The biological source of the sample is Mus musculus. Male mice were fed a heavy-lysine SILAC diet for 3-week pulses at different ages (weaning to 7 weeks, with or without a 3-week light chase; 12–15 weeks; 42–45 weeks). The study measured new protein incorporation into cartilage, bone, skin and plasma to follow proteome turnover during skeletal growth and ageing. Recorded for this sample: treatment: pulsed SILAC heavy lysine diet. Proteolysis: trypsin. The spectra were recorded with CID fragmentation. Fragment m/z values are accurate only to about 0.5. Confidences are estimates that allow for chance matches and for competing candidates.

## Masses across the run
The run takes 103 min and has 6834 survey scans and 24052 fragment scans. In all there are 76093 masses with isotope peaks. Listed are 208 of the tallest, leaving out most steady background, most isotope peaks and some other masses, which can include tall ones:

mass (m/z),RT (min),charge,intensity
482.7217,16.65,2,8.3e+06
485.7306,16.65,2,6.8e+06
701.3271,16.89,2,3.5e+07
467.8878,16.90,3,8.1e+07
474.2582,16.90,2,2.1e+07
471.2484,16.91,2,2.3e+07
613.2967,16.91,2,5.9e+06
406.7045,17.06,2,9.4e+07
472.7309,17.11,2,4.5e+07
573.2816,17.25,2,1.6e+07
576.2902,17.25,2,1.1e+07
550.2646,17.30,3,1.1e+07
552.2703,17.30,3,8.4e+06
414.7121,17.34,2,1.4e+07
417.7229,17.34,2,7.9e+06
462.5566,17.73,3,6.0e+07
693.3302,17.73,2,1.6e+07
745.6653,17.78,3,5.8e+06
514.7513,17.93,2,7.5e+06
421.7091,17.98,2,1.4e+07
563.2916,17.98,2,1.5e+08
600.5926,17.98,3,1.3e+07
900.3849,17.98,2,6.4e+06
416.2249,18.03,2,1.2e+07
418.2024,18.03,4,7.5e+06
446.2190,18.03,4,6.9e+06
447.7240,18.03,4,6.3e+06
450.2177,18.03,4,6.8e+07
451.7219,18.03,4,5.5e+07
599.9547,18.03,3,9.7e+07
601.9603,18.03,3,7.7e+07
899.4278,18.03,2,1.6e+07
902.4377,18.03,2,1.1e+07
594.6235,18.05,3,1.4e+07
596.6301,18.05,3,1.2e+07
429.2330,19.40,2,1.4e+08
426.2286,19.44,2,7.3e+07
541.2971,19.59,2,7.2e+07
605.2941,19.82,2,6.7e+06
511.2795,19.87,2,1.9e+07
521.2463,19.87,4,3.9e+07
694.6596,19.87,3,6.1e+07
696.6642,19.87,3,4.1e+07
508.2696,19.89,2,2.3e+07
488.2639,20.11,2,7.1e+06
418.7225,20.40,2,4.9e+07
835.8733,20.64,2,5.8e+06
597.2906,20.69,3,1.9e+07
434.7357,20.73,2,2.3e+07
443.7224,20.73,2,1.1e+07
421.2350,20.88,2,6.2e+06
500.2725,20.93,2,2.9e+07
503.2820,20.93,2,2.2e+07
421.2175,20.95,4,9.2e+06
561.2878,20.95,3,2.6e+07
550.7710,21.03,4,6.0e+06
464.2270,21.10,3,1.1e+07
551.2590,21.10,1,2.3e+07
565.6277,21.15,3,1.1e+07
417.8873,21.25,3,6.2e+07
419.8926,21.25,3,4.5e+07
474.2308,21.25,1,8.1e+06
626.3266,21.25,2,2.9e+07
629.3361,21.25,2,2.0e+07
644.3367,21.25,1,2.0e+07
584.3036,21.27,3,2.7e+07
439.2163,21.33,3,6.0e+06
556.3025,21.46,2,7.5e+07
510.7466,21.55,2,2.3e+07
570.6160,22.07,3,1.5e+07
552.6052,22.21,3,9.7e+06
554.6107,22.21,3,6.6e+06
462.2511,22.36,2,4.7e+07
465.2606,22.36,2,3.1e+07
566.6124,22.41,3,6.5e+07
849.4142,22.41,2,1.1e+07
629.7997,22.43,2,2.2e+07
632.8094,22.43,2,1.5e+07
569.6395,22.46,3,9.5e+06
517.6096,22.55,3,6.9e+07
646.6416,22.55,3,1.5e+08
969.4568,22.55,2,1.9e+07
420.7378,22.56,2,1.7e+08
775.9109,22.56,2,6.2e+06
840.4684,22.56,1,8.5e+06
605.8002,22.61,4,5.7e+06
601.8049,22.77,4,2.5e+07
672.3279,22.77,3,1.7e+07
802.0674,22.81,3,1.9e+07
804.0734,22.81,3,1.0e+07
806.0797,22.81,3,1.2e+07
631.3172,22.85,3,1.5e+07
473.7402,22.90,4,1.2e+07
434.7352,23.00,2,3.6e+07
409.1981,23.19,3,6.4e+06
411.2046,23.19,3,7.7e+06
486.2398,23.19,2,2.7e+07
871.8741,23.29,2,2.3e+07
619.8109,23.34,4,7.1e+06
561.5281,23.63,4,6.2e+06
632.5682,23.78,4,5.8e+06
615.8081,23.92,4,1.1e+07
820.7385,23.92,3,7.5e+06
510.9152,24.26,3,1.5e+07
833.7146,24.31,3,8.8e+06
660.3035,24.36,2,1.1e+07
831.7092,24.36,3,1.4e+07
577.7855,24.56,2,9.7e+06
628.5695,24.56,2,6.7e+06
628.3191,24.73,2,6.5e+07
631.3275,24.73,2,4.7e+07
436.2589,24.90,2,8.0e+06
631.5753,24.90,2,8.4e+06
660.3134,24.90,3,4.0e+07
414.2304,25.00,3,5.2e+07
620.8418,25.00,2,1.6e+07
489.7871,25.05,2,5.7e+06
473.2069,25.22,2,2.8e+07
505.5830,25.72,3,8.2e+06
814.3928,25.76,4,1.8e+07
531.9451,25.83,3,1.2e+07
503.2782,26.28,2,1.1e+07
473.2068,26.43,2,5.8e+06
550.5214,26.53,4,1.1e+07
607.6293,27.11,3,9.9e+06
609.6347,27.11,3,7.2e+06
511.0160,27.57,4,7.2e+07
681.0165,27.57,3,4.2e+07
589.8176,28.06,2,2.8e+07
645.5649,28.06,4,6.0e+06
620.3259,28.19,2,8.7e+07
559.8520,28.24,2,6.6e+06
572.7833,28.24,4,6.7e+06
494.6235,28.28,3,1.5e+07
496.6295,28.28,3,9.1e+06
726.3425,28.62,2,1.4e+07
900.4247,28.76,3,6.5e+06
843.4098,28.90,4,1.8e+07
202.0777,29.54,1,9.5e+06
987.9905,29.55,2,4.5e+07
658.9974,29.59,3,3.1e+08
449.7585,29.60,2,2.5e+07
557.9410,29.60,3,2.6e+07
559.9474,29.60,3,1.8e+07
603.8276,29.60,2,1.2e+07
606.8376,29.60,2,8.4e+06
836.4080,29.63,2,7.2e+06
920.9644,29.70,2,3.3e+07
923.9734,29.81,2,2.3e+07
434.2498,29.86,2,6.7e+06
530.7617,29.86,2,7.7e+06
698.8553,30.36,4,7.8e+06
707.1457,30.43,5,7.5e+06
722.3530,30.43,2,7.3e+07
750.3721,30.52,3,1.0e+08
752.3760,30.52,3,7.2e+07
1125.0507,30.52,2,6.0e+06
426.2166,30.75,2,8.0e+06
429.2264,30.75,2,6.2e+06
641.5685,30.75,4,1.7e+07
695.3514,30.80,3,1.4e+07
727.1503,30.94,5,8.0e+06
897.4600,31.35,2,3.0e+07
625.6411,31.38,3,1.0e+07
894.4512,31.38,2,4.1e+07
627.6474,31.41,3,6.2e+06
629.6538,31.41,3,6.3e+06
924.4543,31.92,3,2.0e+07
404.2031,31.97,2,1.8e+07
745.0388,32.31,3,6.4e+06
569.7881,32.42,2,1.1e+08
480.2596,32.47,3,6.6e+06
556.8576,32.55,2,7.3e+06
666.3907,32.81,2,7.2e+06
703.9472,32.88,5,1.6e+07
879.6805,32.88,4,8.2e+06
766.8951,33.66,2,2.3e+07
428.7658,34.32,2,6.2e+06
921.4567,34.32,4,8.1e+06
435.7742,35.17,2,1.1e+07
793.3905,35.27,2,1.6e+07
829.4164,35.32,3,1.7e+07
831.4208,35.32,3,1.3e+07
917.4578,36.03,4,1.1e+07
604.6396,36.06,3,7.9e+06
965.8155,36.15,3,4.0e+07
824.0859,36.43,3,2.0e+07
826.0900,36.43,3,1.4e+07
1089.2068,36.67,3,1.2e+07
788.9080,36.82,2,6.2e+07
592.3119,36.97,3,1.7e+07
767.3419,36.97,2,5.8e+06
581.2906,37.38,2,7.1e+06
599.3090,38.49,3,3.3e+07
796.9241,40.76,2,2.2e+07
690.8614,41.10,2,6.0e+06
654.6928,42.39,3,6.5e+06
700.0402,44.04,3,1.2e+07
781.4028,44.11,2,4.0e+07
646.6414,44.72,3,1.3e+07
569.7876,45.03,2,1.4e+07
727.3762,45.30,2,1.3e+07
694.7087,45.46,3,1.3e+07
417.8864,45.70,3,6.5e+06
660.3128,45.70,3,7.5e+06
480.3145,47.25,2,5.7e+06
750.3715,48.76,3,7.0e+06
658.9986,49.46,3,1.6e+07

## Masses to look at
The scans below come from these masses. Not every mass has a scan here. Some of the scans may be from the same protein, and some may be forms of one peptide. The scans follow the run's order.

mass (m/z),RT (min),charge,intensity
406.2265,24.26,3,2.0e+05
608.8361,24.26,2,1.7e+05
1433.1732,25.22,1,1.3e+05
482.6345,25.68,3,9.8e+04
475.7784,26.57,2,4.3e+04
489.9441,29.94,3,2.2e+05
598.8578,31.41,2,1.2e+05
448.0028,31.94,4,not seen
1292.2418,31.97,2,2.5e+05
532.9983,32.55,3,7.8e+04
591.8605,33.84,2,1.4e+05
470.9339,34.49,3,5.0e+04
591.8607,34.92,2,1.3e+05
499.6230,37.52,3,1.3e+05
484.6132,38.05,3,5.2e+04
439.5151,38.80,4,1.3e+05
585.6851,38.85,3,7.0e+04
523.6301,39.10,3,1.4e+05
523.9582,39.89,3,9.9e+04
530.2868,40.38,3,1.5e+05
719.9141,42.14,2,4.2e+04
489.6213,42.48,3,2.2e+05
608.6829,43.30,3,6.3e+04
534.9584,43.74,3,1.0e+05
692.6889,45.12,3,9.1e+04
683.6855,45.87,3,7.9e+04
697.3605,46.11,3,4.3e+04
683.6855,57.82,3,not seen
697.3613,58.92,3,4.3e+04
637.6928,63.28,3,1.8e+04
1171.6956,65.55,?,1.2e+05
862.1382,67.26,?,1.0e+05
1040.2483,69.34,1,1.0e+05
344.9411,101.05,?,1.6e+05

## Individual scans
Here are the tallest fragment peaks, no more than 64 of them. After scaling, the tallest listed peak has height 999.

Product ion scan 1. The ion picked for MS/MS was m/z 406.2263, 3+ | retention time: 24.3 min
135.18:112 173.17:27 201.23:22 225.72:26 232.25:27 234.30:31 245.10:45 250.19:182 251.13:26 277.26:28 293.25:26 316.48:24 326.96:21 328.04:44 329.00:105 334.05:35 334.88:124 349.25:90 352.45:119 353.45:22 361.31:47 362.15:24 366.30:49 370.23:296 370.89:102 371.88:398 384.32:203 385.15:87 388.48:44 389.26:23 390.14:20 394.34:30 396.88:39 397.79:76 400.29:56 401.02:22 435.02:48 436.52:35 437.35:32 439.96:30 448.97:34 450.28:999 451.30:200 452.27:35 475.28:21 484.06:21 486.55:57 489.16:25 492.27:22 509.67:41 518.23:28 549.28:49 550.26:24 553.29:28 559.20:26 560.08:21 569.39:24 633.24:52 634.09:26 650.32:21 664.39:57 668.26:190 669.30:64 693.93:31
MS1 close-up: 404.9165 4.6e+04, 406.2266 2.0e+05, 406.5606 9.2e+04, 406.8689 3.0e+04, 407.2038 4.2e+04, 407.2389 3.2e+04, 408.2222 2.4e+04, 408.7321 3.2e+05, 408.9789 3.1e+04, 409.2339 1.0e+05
Peptide matches:
1. VK(+6.02)GDM(+15.99)DVTVPK(+6.02) (prob. 0.99)
Assignments:
y1-H2O: 135.18
y2: 250.19
b6^2: 334.88
y3: 349.25
b7^2: 384.32
y4: 450.28
y4 M+1: 451.30
y9^2: 492.27
y5: 549.28
b5: 553.29
y6: 664.39
b6: 668.26
b6 M+1: 669.30

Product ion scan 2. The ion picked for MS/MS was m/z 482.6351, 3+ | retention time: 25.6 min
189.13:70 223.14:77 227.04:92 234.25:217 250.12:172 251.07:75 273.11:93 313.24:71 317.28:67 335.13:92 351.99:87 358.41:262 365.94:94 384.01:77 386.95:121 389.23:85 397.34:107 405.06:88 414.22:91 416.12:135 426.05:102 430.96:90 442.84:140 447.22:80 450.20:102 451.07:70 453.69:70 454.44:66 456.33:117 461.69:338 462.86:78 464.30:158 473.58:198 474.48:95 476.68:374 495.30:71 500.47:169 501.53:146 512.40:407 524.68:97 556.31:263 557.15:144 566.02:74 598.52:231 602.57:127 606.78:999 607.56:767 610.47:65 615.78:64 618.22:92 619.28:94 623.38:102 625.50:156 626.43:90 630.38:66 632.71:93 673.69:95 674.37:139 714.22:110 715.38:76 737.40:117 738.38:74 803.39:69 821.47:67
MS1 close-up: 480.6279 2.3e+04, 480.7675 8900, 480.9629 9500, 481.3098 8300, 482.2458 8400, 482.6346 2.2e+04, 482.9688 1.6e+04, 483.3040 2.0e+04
Peptide matches:
1. VK(+6.02)TPEM(+15.99)IIQK(+6.02)PK(+6.02) (prob. 0.85)
2. VK(+6.02)TP(+15.99)EMIIQK(+6.02)PK(+6.02) (prob. 0.15)
Positional isomers that this scan does not fully resolve.
Assignments, taking the likeliest candidate:
b2: 234.25
y2: 250.12
y5^2: 313.24
b3-H2O: 317.28
b3: 335.13
precursor-H2O^3: 476.68
y4-NH3: 495.30
y4: 512.40
y9^2: 556.31
y10^2: 606.78
y5: 625.50
b7-H2O: 803.39
b7: 821.47

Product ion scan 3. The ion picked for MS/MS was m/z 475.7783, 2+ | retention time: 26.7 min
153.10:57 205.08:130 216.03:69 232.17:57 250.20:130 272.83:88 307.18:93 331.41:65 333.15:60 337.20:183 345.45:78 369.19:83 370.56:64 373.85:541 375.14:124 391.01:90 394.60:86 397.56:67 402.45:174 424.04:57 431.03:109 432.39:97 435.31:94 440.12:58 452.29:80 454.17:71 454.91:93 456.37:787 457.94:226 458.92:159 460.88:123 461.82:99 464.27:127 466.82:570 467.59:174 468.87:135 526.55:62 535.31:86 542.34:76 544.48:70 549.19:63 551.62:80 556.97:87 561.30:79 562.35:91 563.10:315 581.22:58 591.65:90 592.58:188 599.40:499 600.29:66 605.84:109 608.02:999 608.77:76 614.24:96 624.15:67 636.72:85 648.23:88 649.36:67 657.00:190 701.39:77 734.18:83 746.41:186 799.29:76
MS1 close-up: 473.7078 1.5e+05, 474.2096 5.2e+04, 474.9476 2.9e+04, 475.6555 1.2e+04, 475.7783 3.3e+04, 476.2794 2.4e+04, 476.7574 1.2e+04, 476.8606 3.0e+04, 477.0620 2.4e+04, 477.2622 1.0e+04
Peptide matches:
1. FGFGAK(+6.02)SPK(+6.02) (prob. 0.99)
Assignments:
y1: 153.10
b2: 205.08
y2-H2O: 232.17
y2: 250.20
y3: 337.20
y7^2: 373.85
y8^2: 402.45
precursor-H2O^2: 466.82
y5: 542.34
y6: 599.40
y6 M+1: 600.29
b6: 614.24
b7: 701.39
y7: 746.41

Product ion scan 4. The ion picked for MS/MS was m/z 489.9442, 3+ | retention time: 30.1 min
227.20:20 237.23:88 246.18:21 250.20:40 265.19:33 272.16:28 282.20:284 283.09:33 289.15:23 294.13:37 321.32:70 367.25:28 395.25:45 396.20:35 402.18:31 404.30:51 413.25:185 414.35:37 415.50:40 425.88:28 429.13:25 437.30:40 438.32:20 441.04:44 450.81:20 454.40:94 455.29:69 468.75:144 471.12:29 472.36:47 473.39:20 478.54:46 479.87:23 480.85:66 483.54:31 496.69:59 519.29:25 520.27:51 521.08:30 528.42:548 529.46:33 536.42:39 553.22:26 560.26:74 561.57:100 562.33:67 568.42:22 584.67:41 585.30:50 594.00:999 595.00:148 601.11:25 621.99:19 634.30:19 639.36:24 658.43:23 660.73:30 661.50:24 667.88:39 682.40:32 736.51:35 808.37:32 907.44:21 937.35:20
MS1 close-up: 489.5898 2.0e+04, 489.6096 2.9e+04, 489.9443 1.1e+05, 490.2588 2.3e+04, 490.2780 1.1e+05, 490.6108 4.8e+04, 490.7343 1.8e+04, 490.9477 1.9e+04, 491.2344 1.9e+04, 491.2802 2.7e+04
Peptide matches:
1. FK(+6.02)MPEM(+15.99)NIK(+6.02)APK(+6.02) (prob. 0.99)
Assignments:
y2: 250.20
b2-NH3: 265.19
b2: 282.20
y3: 321.32
b3-H2O: 395.25
b3: 413.25
b3 M+1: 414.35
y4-H2O: 437.30
b7^2: 450.81
y8^2: 479.87
y9^2: 528.42
y5: 568.42
y10^2: 594.00
b5: 639.36
b11^2: 658.43
y6: 682.40

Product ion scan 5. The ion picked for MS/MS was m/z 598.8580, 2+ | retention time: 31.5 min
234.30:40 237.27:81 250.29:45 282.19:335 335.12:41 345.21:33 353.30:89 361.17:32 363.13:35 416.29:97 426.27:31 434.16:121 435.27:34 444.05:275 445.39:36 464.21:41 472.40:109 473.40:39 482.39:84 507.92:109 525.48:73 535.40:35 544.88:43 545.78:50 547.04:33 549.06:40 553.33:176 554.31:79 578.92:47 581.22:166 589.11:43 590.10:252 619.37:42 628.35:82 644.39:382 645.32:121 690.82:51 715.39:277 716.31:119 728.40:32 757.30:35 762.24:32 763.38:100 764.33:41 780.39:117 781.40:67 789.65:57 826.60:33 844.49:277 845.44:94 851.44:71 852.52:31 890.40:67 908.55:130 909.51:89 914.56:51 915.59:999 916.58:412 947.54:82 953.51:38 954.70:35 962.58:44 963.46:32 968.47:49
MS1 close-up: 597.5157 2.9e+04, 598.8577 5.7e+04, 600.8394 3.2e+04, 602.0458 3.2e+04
Peptide matches:
1. FK(+6.02)AEAPLPSPK(+6.02) (prob. 0.99)
Assignments:
y2: 250.29
b2: 282.19
b3-H2O: 335.12
b3: 353.30
y4-H2O: 416.29
y4: 434.16
y4 M+1: 435.27
b4-H2O: 464.21
b4: 482.39
b5-H2O: 535.40
b5: 553.33
b5 M+1: 554.31
precursor-H2O^2: 590.10
y6: 644.39
y6 M+1: 645.32
y7: 715.39
y7 M+1: 716.31
b7: 763.38
b7 M+1: 764.33
y8-H2O: 826.60
y8: 844.49
y8 M+1: 845.44
y9: 915.59
y9 M+1: 916.58
b9: 947.54

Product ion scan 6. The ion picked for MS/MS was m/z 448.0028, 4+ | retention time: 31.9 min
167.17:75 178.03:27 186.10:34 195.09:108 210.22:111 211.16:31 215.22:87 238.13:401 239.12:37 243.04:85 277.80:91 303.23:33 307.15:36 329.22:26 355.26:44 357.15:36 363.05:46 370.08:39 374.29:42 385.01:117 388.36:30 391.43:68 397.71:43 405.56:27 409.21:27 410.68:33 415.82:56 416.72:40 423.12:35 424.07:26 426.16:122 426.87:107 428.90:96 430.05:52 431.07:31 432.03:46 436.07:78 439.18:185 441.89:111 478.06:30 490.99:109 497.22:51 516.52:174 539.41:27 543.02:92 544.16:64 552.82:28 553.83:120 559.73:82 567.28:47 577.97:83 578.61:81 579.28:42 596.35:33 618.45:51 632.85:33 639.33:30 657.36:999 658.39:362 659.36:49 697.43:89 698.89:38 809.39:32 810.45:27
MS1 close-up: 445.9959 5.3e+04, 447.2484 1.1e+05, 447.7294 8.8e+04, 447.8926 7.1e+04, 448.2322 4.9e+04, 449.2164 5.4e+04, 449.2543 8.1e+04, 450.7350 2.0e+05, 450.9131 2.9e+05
Peptide matches:
1. IEGEM(+15.99)K(+6.02)VPDVDIK(+6.02)GPK(+6.02) (prob. 0.95)
Assignments:
a2 or b4^2: 215.22
b2: 243.04
y5^2: 277.80
y3: 307.15
y7^2: 385.01
y9^2: 490.99
y14^3: 516.52
b7: 809.39

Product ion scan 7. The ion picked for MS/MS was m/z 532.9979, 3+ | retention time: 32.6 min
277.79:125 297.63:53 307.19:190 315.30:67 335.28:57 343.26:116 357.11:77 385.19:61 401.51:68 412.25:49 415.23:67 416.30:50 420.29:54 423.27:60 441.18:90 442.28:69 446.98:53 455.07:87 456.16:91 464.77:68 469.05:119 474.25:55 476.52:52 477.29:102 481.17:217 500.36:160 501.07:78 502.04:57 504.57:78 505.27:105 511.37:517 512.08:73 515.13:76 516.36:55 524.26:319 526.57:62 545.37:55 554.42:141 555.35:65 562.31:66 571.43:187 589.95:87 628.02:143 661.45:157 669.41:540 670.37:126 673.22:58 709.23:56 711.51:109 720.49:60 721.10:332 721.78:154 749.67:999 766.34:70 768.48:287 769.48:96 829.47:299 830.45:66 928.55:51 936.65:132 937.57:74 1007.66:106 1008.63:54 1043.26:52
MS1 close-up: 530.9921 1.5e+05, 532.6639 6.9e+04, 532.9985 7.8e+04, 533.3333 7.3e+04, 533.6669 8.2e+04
Peptide matches:
1. VGGEIK(+6.02)APAVDIK(+6.02)GPK(+6.02) (prob. 0.99)
Assignments:
y5^2: 277.79
y3: 307.19
y6^2: 335.28
b4: 343.26
b9^2: 415.23
y8^2: 420.29
b10^2: 464.77
y9^2: 469.05
y14^3: 481.17
y15^3: 500.36
y10^2: 504.57
y5: 554.42
y5 M+1: 555.35
y11^2: 571.43
y12^2: 628.02
b7: 661.45
y6: 669.41
y6 M+1: 670.37
y14^2: 721.10
y15^2: 749.67
y7: 768.48
y7 M+1: 769.48
b9: 829.47
b9 M+1: 830.45
b10: 928.55
y9: 936.65
y9 M+1: 937.57
y10: 1007.66
y10 M+1: 1008.63

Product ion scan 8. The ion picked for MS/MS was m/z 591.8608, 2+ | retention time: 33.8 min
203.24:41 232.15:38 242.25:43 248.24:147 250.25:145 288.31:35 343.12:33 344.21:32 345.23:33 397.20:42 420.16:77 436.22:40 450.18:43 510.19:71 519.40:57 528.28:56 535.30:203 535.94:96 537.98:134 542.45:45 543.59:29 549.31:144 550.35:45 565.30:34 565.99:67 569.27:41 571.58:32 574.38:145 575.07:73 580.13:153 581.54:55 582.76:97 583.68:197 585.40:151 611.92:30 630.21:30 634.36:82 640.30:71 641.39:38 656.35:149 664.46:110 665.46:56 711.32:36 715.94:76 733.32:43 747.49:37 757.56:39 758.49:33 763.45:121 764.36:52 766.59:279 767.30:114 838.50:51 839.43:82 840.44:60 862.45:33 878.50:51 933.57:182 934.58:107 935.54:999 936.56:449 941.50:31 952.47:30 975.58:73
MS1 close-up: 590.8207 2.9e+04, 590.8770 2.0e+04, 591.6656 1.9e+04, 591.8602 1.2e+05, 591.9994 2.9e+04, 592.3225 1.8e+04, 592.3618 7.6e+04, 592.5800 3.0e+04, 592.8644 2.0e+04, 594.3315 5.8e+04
Peptide matches:
1. LK(+6.02)GDVDVSLPK(+6.02) (prob. 0.99)
Assignments:
y2-H2O: 232.15
b2: 248.24
y2: 250.25
b3-NH3: 288.31
y3-H2O: 345.23
y4: 450.18
b5: 519.40
y10^2: 535.30
y5: 549.31
y5 M+1: 550.35
precursor-H2O^2: 582.76
precursor-NH3^2: 583.68
b6: 634.36
y6: 664.46
y6 M+1: 665.46
y7: 763.45
y7 M+1: 764.36
y8: 878.50
b9: 933.57
b9 M+1: 934.58
y9: 935.54
y9 M+1: 936.56

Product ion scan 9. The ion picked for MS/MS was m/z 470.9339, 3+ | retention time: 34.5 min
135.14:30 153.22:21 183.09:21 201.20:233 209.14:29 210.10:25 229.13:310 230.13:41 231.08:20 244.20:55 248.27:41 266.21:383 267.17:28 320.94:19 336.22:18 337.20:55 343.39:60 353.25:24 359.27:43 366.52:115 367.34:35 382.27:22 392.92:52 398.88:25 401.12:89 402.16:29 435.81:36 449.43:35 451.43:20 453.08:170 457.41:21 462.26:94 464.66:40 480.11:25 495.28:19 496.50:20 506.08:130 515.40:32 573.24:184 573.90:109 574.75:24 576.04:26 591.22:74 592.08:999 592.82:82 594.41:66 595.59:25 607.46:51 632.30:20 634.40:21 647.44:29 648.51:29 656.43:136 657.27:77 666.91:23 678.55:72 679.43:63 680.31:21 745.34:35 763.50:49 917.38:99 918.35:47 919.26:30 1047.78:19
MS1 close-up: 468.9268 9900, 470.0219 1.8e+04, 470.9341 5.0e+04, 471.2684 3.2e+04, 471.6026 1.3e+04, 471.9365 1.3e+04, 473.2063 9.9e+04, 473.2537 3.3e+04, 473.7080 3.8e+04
Peptide matches:
1. VEGDIK(+6.02)GPEVDIK(+6.02) (prob. 0.50)
2. VEGDLK(+6.02)GPEVDIK(+6.02) (prob. 0.50)
These differ only by I and L, which have the same mass.
Assignments, taking the likeliest candidate:
y1-H2O: 135.14
y1: 153.22
a2 or b4^2: 201.20
b2: 229.13
y2-H2O: 248.27
y2: 266.21
b7^2: 353.25
y7^2: 382.27
b4: 401.12
b4 M+1: 402.16
y8^2: 449.43
y4-H2O: 462.26
y9^2: 506.08
b11^2: 573.24
y11^2: 592.08
y12^2: 656.43
y7: 763.50

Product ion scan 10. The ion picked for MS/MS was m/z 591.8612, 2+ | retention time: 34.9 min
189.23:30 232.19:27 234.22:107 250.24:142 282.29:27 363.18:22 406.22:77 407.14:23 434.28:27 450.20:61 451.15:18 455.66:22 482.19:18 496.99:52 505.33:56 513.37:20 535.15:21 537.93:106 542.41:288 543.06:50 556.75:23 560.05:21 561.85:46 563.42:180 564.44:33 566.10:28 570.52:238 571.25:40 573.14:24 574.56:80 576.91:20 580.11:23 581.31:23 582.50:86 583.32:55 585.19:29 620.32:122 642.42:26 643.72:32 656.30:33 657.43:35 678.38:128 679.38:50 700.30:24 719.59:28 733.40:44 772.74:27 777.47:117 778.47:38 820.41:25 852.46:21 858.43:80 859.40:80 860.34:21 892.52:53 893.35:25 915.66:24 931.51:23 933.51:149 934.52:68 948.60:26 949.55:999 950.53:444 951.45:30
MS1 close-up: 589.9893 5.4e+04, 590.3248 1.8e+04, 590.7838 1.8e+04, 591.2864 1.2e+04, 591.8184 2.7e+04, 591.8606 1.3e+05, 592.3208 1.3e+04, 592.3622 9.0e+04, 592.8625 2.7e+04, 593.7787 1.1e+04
Peptide matches:
1. VK(+6.02)GDVDISLPK(+6.02) (prob. 0.99)
Assignments:
y2-H2O: 232.19
b2: 234.22
y2: 250.24
y3: 363.18
b4: 406.22
b4 M+1: 407.14
b5: 505.33
y10^2: 542.41
y5: 563.42
y5 M+1: 564.44
b6: 620.32
y6: 678.38
y6 M+1: 679.38
b7: 733.40
y7: 777.47
y7 M+1: 778.47
b8: 820.41
y8: 892.52
y8 M+1: 893.35
y9-H2O: 931.51
b9: 933.51
b9 M+1: 934.52
y9: 949.55
y9 M+1: 950.53

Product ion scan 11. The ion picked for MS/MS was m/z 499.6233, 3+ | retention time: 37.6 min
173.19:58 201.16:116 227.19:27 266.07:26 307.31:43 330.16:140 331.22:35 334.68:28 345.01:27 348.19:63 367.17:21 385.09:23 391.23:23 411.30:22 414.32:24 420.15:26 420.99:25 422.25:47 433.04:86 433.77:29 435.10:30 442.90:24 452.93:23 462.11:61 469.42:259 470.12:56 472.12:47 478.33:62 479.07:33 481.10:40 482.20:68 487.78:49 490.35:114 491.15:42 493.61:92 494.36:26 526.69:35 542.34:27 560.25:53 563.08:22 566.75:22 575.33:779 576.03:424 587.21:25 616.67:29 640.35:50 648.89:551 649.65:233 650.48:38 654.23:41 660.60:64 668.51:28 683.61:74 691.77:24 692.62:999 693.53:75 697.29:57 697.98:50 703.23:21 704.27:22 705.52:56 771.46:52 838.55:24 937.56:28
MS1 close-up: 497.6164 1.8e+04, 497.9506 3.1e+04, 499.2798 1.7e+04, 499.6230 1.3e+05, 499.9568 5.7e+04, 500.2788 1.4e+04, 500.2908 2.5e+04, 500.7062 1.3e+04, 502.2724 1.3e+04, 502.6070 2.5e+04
Peptide matches:
1. ISM(+15.99)PDVGLNLK(+6.02)GPK(+6.02) (prob. 0.99)
Assignments:
a2: 173.19
b2: 201.16
y3: 307.31
b3-H2O or b6^2: 330.16
b3: 348.19
y12^3: 433.04
y9^2: 469.42
precursor-H2O^3: 493.61
b5: 560.25
y11^2: 575.33
y12^2: 648.89
y6: 668.51
y13^2: 692.62
y8: 838.55
y9: 937.56

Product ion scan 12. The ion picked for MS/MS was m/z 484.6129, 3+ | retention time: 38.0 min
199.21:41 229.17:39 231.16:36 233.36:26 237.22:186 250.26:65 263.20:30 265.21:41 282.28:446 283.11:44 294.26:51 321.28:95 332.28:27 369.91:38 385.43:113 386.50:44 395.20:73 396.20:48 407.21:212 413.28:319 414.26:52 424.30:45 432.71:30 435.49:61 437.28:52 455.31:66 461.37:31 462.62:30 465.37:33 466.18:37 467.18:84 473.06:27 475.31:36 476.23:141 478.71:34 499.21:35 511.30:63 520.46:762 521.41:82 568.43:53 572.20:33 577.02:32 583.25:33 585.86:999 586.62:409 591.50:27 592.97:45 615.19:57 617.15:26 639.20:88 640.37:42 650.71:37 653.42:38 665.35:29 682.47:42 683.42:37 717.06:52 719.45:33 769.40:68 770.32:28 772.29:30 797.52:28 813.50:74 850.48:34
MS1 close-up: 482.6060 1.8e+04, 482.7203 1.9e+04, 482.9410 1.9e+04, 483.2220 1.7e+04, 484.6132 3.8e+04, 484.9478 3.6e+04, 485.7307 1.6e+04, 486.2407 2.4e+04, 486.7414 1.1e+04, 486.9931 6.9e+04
Compared with scan 4, the neutral mass is about 15.99 Da lighter. Recurring here: that scan's b2, b3, y2, y3, y5 and y6. Shifted by that mass, divided by the ion's charge: scan 4's y9^2 to 520.46, y10^2 to 585.86.
Peptide matches:
1. FK(+6.02)MPEMNIK(+6.02)APK(+6.02) (prob. 0.99)
Assignments:
y2: 250.26
b2-NH3: 265.21
b2: 282.28
y3: 321.28
y7^2: 407.21
b3: 413.28
b3 M+1: 414.26
y4: 455.31
y9^2: 520.46
y5: 568.43
y10^2: 585.86
y6: 682.47
y7: 813.50

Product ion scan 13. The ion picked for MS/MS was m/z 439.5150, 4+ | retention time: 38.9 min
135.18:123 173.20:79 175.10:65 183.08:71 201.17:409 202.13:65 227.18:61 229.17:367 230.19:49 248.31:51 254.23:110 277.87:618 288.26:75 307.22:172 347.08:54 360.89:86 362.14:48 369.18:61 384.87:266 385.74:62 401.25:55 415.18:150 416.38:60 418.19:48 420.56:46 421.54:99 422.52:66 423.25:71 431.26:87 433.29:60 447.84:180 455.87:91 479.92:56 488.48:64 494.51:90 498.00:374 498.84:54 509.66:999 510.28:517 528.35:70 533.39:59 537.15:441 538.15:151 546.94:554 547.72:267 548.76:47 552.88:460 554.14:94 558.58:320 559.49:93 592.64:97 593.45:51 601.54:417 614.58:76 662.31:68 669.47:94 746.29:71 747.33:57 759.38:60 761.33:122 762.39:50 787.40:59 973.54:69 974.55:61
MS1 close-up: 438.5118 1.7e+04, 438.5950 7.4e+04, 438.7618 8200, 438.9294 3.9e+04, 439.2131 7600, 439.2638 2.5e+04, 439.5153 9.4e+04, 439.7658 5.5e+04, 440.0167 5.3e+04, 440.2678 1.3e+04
Peptide matches:
1. VEGEIK(+6.02)VPEVDIK(+6.02)GPK(+6.02) (prob. 0.99)
Assignments:
y1-H2O: 135.18
a2: 201.17
b2: 229.17
y5^2: 277.87
y3: 307.22
y7^2: 384.87
b4: 415.18
y12^3: 447.84
b9^2: 494.51
y9^2: 498.00
y14^3: 509.66
b5-H2O: 510.28
b5: 528.35
y15^3: 552.88
b11^2: 601.54
y11^2: 614.58
b6: 662.31
y6: 669.47
b7: 761.33
b7 M+1: 762.39

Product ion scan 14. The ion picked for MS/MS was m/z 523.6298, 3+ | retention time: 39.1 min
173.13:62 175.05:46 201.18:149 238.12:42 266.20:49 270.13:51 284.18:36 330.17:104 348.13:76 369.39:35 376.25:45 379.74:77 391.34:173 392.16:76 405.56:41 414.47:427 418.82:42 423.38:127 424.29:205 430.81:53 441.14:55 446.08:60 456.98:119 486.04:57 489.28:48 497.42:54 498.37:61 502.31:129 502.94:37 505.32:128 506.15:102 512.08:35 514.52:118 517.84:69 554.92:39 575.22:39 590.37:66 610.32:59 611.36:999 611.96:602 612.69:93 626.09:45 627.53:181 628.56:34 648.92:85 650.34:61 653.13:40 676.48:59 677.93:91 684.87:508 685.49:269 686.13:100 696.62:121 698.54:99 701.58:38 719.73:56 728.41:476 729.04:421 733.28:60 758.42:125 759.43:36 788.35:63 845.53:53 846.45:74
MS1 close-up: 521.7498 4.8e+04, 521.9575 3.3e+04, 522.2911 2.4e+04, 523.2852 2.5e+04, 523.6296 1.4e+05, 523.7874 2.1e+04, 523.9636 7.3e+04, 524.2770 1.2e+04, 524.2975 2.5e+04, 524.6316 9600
Peptide matches:
1. ISM(+15.99)PEVDLNLK(+6.02)GPK(+6.02) (prob. 0.80)
Assignments:
a2: 173.13
b2: 201.18
b3-H2O: 330.17
b3: 348.13
y7^2: 391.34
y4-H2O: 423.38
y4-NH3: 424.29
y12^3: 456.98
y9^2: 498.37
y11^2: 611.36
y12^2: 684.87
y13^2: 728.41
b7: 788.35

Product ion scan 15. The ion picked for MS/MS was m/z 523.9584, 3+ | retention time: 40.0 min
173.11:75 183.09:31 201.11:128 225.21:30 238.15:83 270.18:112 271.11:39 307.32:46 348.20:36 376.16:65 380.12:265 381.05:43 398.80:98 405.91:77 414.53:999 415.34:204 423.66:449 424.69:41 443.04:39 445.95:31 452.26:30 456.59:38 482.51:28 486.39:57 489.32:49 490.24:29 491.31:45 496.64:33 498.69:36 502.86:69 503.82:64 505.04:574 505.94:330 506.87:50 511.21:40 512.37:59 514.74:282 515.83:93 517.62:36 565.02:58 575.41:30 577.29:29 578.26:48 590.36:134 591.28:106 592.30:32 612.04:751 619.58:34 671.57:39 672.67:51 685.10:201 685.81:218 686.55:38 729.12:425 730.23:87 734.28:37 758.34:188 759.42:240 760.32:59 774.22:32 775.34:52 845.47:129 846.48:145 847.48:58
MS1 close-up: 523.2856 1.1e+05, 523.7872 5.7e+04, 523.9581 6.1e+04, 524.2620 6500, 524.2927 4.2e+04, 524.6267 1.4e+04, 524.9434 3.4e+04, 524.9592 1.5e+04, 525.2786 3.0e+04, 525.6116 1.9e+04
Peptide matches:
1. ISM(+15.99)PDVDLELK(+6.02)GPK(+6.02) (prob. 0.98)
Assignments:
a2: 173.11
b2-H2O: 183.09
b2: 201.11
y3: 307.32
b3: 348.20
y7^2: 398.80
y11^2: 612.04
y12^2: 685.81
y13^2: 729.12
b7: 774.22

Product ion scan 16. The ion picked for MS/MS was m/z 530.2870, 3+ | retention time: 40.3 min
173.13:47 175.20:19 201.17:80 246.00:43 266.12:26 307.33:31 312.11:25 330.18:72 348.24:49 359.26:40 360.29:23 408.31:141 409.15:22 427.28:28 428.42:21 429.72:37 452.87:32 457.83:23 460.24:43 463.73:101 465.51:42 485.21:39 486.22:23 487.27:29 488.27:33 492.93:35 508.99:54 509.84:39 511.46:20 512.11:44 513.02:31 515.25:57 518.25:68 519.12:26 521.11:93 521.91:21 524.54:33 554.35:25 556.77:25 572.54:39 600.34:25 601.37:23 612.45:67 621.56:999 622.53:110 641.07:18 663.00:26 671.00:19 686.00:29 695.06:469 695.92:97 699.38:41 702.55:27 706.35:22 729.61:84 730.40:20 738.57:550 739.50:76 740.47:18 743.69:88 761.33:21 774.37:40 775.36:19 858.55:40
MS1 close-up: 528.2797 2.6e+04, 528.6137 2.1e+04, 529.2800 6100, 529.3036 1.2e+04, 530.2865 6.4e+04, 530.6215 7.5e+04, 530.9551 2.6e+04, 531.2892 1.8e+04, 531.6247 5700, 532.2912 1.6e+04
Peptide matches:
1. ISM(+15.99)PDVDLNFK(+6.02)GPK(+6.02) (prob. 0.99)
Assignments:
a2: 173.13
b2: 201.17
y3: 307.33
b3: 348.24
y7^2: 408.31
y12^3: 463.73
y11^2: 621.56
y12^2: 695.06
y6: 702.55
y13-H2O^2: 729.61
y13^2: 738.57
b7: 774.37
b7 M+1: 775.36

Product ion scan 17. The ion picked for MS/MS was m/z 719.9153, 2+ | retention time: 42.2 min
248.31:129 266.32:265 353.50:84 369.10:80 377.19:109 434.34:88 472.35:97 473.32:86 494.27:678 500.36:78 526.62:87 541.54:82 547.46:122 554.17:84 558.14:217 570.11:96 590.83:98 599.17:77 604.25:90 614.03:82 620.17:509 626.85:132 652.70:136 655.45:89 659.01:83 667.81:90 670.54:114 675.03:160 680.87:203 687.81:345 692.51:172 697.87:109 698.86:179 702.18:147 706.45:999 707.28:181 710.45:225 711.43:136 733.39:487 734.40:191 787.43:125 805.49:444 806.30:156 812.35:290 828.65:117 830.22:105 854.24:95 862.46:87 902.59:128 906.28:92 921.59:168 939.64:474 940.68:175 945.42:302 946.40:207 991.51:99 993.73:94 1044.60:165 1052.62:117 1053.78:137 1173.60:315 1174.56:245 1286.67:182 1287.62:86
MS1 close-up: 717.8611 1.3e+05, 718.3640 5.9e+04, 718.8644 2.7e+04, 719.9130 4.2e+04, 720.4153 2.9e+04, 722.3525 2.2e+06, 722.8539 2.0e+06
Peptide matches:
1. AEGEIK(+6.02)VPDVELK(+6.02) (prob. 0.99)
Assignments:
y2: 266.32
b4-H2O: 369.10
y4: 494.27
b5: 500.36
y11^2: 620.17
y6: 706.45
y6 M+1: 707.28
b7: 733.39
b7 M+1: 734.40
y7-H2O: 787.43
y7: 805.49
y7 M+1: 806.30
y8-H2O: 921.59
y8: 939.64
y8 M+1: 940.68
b9: 945.42
b9 M+1: 946.40
b10: 1044.60
y9: 1052.62
b11: 1173.60
b11 M+1: 1174.56
b12: 1286.67
b12 M+1: 1287.62

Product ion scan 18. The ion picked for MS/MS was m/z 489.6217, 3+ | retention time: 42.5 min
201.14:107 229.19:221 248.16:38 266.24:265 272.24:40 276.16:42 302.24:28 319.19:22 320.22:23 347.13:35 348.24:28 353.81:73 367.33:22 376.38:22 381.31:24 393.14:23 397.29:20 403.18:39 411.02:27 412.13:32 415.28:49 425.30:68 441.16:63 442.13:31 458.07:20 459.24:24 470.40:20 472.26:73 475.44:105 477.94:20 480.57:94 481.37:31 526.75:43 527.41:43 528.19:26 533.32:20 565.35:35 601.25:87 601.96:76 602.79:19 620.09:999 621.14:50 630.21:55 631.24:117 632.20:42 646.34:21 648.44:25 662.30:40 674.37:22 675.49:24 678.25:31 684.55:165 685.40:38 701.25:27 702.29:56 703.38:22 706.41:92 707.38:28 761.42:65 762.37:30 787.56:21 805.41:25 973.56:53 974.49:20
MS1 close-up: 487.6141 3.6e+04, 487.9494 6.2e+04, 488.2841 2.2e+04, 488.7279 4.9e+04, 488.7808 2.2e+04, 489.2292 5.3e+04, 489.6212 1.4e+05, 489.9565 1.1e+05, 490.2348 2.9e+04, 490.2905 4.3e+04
Against scan 13, this peptide measures about 288.19 Da lighter. Recurring here: scan 13's b2, b4, b6, b7 and b11^2. Moved by the same mass, divided by the ion's charge: scan 13's y9^2 to 353.81 (y6^2 here).
Peptide matches:
1. VEGEIK(+6.02)VPEVDIK(+6.02) (prob. 0.99)
Assignments:
a2: 201.14
b2: 229.19
y2: 266.24
y6^2: 353.81
b4: 415.28
y4: 480.57
y4 M+1: 481.37
b11^2: 601.25
y11^2: 620.09
b6: 662.30
y12^2: 684.55
y6: 706.41
y6 M+1: 707.38
b7: 761.42
b7 M+1: 762.37
y7: 805.41

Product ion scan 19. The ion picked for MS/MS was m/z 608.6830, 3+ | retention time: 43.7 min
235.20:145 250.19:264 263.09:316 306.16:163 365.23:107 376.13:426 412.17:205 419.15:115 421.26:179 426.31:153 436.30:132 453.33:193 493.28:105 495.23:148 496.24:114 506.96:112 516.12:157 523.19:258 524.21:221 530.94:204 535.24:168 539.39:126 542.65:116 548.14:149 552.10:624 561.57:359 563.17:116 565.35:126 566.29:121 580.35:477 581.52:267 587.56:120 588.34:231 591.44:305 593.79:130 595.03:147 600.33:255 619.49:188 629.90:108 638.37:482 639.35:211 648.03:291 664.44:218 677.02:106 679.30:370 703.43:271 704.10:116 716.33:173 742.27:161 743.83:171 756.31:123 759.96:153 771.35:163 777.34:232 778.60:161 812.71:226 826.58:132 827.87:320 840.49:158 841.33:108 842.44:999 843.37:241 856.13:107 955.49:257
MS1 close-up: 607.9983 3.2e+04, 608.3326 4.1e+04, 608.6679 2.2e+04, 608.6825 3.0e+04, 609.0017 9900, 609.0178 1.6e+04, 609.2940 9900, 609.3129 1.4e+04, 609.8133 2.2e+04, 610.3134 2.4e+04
Peptide matches:
1. LSGPNLK(+6.02)M(+15.99)PSLEVSVPK(+6.02) (prob. 0.80)
2. LSGPNLK(+6.02)MP(+15.99)SLEVSVPK(+6.02) (prob. 0.20)
Positional isomers that this scan does not fully resolve.
Assignments, taking the likeliest candidate:
y2: 250.19
y4: 436.30
y5: 535.24
y6: 664.44
b7: 716.33
y7: 777.34
y15^2: 812.71
y16^2: 856.13

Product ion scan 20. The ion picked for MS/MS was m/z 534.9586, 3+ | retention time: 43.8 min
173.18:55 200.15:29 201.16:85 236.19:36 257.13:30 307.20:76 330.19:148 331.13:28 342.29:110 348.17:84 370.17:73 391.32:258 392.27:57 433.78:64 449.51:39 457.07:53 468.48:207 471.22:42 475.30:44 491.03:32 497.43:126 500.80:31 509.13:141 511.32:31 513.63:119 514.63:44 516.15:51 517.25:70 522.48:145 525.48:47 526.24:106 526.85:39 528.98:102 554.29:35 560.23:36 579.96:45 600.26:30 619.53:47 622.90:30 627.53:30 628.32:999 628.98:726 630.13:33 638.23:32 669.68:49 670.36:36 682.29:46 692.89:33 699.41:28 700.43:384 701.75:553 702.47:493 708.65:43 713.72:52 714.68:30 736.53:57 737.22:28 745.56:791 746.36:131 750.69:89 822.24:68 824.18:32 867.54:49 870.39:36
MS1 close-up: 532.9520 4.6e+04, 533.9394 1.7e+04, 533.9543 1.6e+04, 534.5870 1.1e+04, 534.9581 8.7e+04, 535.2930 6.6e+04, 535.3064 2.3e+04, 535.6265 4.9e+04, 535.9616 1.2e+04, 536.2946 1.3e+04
Peptide matches:
1. ISM(+15.99)PDFDLNLK(+6.02)GPK(+6.02) (prob. 0.99)
Assignments:
a2: 173.18
b2: 201.16
y3: 307.20
b3-H2O: 330.19
b3: 348.17
y7^2: 391.32
b8^2 or y12^3: 468.48
y13^3: 497.43
y9-H2O^2 or y9-NH3^2: 513.63
y9^2: 522.48
precursor-H2O^3: 528.98
y5: 554.29
b5: 560.23
y10^2: 579.96
y11^2: 628.32
y12^2: 701.75
y13^2: 745.56
b7: 822.24

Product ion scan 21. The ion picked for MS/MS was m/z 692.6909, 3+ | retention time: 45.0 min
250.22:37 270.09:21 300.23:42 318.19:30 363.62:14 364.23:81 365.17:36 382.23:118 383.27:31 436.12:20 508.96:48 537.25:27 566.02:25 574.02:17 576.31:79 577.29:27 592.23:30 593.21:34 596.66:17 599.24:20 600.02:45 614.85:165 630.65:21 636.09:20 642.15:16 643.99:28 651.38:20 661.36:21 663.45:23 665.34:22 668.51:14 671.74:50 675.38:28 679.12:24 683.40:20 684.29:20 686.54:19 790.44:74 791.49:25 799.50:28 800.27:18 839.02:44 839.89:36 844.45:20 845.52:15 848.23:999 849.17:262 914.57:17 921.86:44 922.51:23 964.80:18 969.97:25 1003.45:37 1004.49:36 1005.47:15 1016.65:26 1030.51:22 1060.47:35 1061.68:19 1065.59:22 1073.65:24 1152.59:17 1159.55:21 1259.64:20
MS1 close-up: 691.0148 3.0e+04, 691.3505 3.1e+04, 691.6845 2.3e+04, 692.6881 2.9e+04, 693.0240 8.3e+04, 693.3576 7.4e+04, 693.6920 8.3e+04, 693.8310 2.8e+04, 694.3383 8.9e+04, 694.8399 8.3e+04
Peptide matches:
1. FSM(+15.99)PGFK(+6.02)GEGPEVDVNLPK(+6.02) (prob. 0.98)
Assignments:
y2: 250.22
b3-H2O: 364.23
b3: 382.23
b3 M+1: 383.27
y10^2: 537.25
y5: 576.31
y5 M+1: 577.29
y17^3: 614.85
b6-H2O: 665.34
b6: 683.40
y7: 790.44
y7 M+1: 791.49
y16^2: 848.23
b9: 1003.45
y9: 1016.65
b10: 1060.47
y10: 1073.65
y12: 1259.64

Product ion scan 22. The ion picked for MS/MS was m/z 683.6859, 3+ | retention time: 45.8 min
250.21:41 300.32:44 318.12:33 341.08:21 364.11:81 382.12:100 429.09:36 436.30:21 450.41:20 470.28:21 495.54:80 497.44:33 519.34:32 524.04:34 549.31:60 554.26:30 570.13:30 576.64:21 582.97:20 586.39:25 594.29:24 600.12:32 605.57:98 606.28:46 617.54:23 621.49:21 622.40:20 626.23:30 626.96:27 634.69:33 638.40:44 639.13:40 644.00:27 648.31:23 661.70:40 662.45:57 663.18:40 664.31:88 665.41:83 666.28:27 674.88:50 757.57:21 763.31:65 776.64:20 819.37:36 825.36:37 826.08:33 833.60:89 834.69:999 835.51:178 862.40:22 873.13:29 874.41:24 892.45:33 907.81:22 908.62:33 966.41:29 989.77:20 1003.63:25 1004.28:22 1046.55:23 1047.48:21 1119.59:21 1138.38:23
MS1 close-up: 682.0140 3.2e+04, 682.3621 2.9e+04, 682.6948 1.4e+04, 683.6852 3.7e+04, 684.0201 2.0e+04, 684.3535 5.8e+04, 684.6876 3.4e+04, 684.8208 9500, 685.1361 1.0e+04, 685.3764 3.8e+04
Peptide matches:
1. FSM(+15.99)PGFK(+6.02)GEGPEVDVSLPK(+6.02) (prob. 0.98)
Assignments:
y2: 250.21
b3-H2O: 364.11
b3: 382.12
y9^2: 495.54
y5: 549.31
y17^3: 605.57
y6: 664.31
y16^2: 834.69
y8: 892.45
y10: 1046.55

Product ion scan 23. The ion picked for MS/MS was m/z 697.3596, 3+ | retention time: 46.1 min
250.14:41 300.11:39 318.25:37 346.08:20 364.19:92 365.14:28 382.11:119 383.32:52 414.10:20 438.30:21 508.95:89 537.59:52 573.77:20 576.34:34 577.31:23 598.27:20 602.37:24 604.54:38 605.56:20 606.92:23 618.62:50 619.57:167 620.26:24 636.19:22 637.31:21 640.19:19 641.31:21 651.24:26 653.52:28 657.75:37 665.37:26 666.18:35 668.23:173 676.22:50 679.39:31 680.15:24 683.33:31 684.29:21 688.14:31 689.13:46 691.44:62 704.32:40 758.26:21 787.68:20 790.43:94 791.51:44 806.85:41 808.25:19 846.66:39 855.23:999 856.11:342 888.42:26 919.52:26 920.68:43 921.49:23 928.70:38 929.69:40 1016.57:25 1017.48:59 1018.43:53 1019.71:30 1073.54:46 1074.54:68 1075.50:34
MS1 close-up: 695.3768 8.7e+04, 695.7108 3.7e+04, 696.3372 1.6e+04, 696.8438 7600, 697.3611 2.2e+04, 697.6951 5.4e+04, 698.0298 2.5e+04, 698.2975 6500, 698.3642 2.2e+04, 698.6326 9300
Peptide matches:
1. FSM(+15.99)PGFK(+6.02)AEGPEVDVNLPK(+6.02) (prob. 0.99)
Assignments:
y2: 250.14
b3-H2O: 364.19
b3-H2O M+1: 365.14
b3: 382.11
y9^2: 508.95
y5: 576.34
y17^3: 619.57
b6: 683.33
y7: 790.43
y7 M+1: 791.51
y16^2: 855.23
b8: 888.42
y8: 919.52
y9: 1016.57
b9: 1017.48
y10: 1073.54
b10: 1074.54
b10 M+1: 1075.50

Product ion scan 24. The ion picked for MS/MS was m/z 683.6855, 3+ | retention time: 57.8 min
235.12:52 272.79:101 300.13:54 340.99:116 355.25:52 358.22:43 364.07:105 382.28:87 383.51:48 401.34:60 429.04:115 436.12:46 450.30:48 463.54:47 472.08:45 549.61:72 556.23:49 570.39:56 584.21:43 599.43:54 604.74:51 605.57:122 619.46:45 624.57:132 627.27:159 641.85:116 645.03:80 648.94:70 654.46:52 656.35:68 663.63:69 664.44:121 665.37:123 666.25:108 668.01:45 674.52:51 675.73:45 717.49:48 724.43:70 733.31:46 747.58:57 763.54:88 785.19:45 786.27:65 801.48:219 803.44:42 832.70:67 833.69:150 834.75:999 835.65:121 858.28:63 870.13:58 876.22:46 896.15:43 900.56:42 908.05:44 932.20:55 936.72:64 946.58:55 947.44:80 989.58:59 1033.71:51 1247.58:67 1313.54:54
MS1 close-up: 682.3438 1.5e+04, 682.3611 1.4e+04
Same precursor as scan 22, but 12 min later. Recurring here: that scan's b3, y5, y6 and y16^2.
Peptide matches:
1. FSM(+15.99)PGFK(+6.02)GEGPEVDVSLPK(+6.02) (prob. 0.95)
2. FSMP(+15.99)GFK(+6.02)GEGPEVDVSLPK(+6.02) (prob. 0.05)
Positional isomers that this scan does not fully resolve.
Assignments, taking the likeliest candidate:
b2: 235.12
b3-H2O: 364.07
b3: 382.28
b8-H2O^2: 429.04
y4: 450.30
y5: 549.61
y6: 664.44
b6-H2O: 665.37
y7: 763.54
y15^2: 786.27
y16^2: 834.75
b17^2: 900.56
y17^2: 908.05
y9: 989.58

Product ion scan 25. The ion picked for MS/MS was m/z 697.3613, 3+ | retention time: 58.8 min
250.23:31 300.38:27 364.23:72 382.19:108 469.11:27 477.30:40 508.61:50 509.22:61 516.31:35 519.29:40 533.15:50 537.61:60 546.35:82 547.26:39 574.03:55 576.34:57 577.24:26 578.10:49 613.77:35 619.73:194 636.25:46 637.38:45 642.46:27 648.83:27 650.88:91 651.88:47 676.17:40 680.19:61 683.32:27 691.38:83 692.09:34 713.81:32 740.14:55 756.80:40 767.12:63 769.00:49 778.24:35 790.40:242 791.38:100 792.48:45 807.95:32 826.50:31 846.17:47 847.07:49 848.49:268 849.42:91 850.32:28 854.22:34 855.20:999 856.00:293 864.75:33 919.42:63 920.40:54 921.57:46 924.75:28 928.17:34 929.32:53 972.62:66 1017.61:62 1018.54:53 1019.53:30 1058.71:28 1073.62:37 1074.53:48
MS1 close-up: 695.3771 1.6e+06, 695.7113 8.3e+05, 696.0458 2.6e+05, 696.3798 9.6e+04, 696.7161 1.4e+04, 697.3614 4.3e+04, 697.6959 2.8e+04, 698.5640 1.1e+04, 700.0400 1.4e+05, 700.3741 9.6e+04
Same precursor as scan 23, but 13 min later. Recurring here: scan 23's b6, b10, y2, y5, y7, y10, y16^2 and y17^3.
Peptide matches:
1. FSM(+15.99)PGFK(+6.02)AEGPEVDVNLPK(+6.02) (prob. 0.98)
Assignments:
y2: 250.23
b3: 382.19
y4: 477.30
y5: 576.34
y5 M+1: 577.24
y17^3: 619.73
b12^2: 650.88
b6: 683.32
y6: 691.38
y7: 790.40
y7 M+1: 791.38
y16^2: 855.20
y10: 1073.62
b10: 1074.53

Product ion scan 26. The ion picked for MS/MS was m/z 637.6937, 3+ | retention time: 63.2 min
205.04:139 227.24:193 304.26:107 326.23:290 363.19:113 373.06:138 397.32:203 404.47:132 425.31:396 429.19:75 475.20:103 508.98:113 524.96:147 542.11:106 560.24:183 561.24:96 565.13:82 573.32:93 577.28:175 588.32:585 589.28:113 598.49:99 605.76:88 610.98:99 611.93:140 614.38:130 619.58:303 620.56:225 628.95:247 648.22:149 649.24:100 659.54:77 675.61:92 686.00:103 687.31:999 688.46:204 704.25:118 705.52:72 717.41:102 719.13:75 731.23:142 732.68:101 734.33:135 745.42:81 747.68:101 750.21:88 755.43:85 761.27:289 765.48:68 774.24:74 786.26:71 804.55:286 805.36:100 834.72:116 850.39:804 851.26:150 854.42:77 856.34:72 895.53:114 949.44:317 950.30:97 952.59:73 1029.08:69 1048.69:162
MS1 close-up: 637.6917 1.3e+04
Peptide matches:
1. FGVSGIK(+6.02)AEGPDVAVDLPK(+6.02) (prob. 0.99)
Assignments:
b2: 205.04
b3: 304.26
y3: 363.19
b4-H2O: 373.06
y10^2: 508.98
y5-NH3: 560.24
y11^2: 573.32
y5: 577.28
y6: 648.22
b15^2: 717.41
y14^2: 732.68
y15^2: 761.27
y16^2: 804.55
y17^2: 854.42
b9: 895.53
b10: 952.59

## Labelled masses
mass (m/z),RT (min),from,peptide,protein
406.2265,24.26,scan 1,VK(+6.02)GDM(+15.99)DVTVPK(+6.02),Ahnak
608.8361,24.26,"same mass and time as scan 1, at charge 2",VK(+6.02)GDM(+15.99)DVTVPK(+6.02),Ahnak
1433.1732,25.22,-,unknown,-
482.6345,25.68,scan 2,VK(+6.02)TPEM(+15.99)IIQK(+6.02)PK(+6.02) (site uncertain),Ahnak
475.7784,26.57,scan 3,FGFGAK(+6.02)SPK(+6.02),Ahnak
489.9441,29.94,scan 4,FK(+6.02)MPEM(+15.99)NIK(+6.02)APK(+6.02),Ahnak
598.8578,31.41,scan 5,FK(+6.02)AEAPLPSPK(+6.02),Ahnak
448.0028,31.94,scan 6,IEGEM(+15.99)K(+6.02)VPDVDIK(+6.02)GPK(+6.02),Ahnak
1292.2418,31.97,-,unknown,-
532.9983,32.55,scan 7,VGGEIK(+6.02)APAVDIK(+6.02)GPK(+6.02),Ahnak
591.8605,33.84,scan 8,LK(+6.02)GDVDVSLPK(+6.02),Ahnak
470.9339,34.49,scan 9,VEGDIK(+6.02)GPEVDIK(+6.02) (I or L uncertain),Ahnak
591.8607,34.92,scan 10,VK(+6.02)GDVDISLPK(+6.02),Ahnak
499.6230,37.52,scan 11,ISM(+15.99)PDVGLNLK(+6.02)GPK(+6.02),Ahnak
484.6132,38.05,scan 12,FK(+6.02)MPEMNIK(+6.02)APK(+6.02),Ahnak
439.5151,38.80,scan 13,VEGEIK(+6.02)VPEVDIK(+6.02)GPK(+6.02),Ahnak
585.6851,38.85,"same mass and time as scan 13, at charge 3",VEGEIK(+6.02)VPEVDIK(+6.02)GPK(+6.02),Ahnak
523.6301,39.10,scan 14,ISM(+15.99)PEVDLNLK(+6.02)GPK(+6.02) (uncertain),"Ahnak, if the peptide is right"
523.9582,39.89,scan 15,ISM(+15.99)PDVDLELK(+6.02)GPK(+6.02),Ahnak
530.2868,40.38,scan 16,ISM(+15.99)PDVDLNFK(+6.02)GPK(+6.02),Ahnak
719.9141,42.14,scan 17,AEGEIK(+6.02)VPDVELK(+6.02),Ahnak
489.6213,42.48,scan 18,VEGEIK(+6.02)VPEVDIK(+6.02),Ahnak
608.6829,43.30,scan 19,LSGPNLK(+6.02)M(+15.99)PSLEVSVPK(+6.02) (site uncertain),Ahnak
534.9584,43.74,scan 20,ISM(+15.99)PDFDLNLK(+6.02)GPK(+6.02),Ahnak
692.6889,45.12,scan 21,FSM(+15.99)PGFK(+6.02)GEGPEVDVNLPK(+6.02),Ahnak
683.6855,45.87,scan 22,FSM(+15.99)PGFK(+6.02)GEGPEVDVSLPK(+6.02),Ahnak
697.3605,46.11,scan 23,FSM(+15.99)PGFK(+6.02)AEGPEVDVNLPK(+6.02),Ahnak
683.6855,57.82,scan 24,FSM(+15.99)PGFK(+6.02)GEGPEVDVSLPK(+6.02) (site uncertain),Ahnak
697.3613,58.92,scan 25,FSM(+15.99)PGFK(+6.02)AEGPEVDVNLPK(+6.02),Ahnak
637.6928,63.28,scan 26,FGVSGIK(+6.02)AEGPDVAVDLPK(+6.02),Ahnak
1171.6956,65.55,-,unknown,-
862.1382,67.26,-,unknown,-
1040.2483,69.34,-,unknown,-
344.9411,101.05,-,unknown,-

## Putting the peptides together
- Scans 1, 2, 3, 4, 5, 6, 7, 8, 9, 10, 11, 12, 13, 15, 16, 17, 18, 19, 20, 21, 22, 23, 24, 25 and 26: 22 peptides of AHNAK nucleoprotein (Ahnak, E9Q616). These scans cover residues 494-505, 842-854, 1208-1234, 1308-1319, 1385-1403, 1597-1612, 1698-1711, 1893-1906, 2451-2474, 2590-2605, 2886-2904, 3210-3228, 3338-3356, 4049-4059, 4237-4250, 4627-4640, 4677-4693, 4760-4768 and 4882-4892 of its 5656 residues. Scan 14 may belong here too.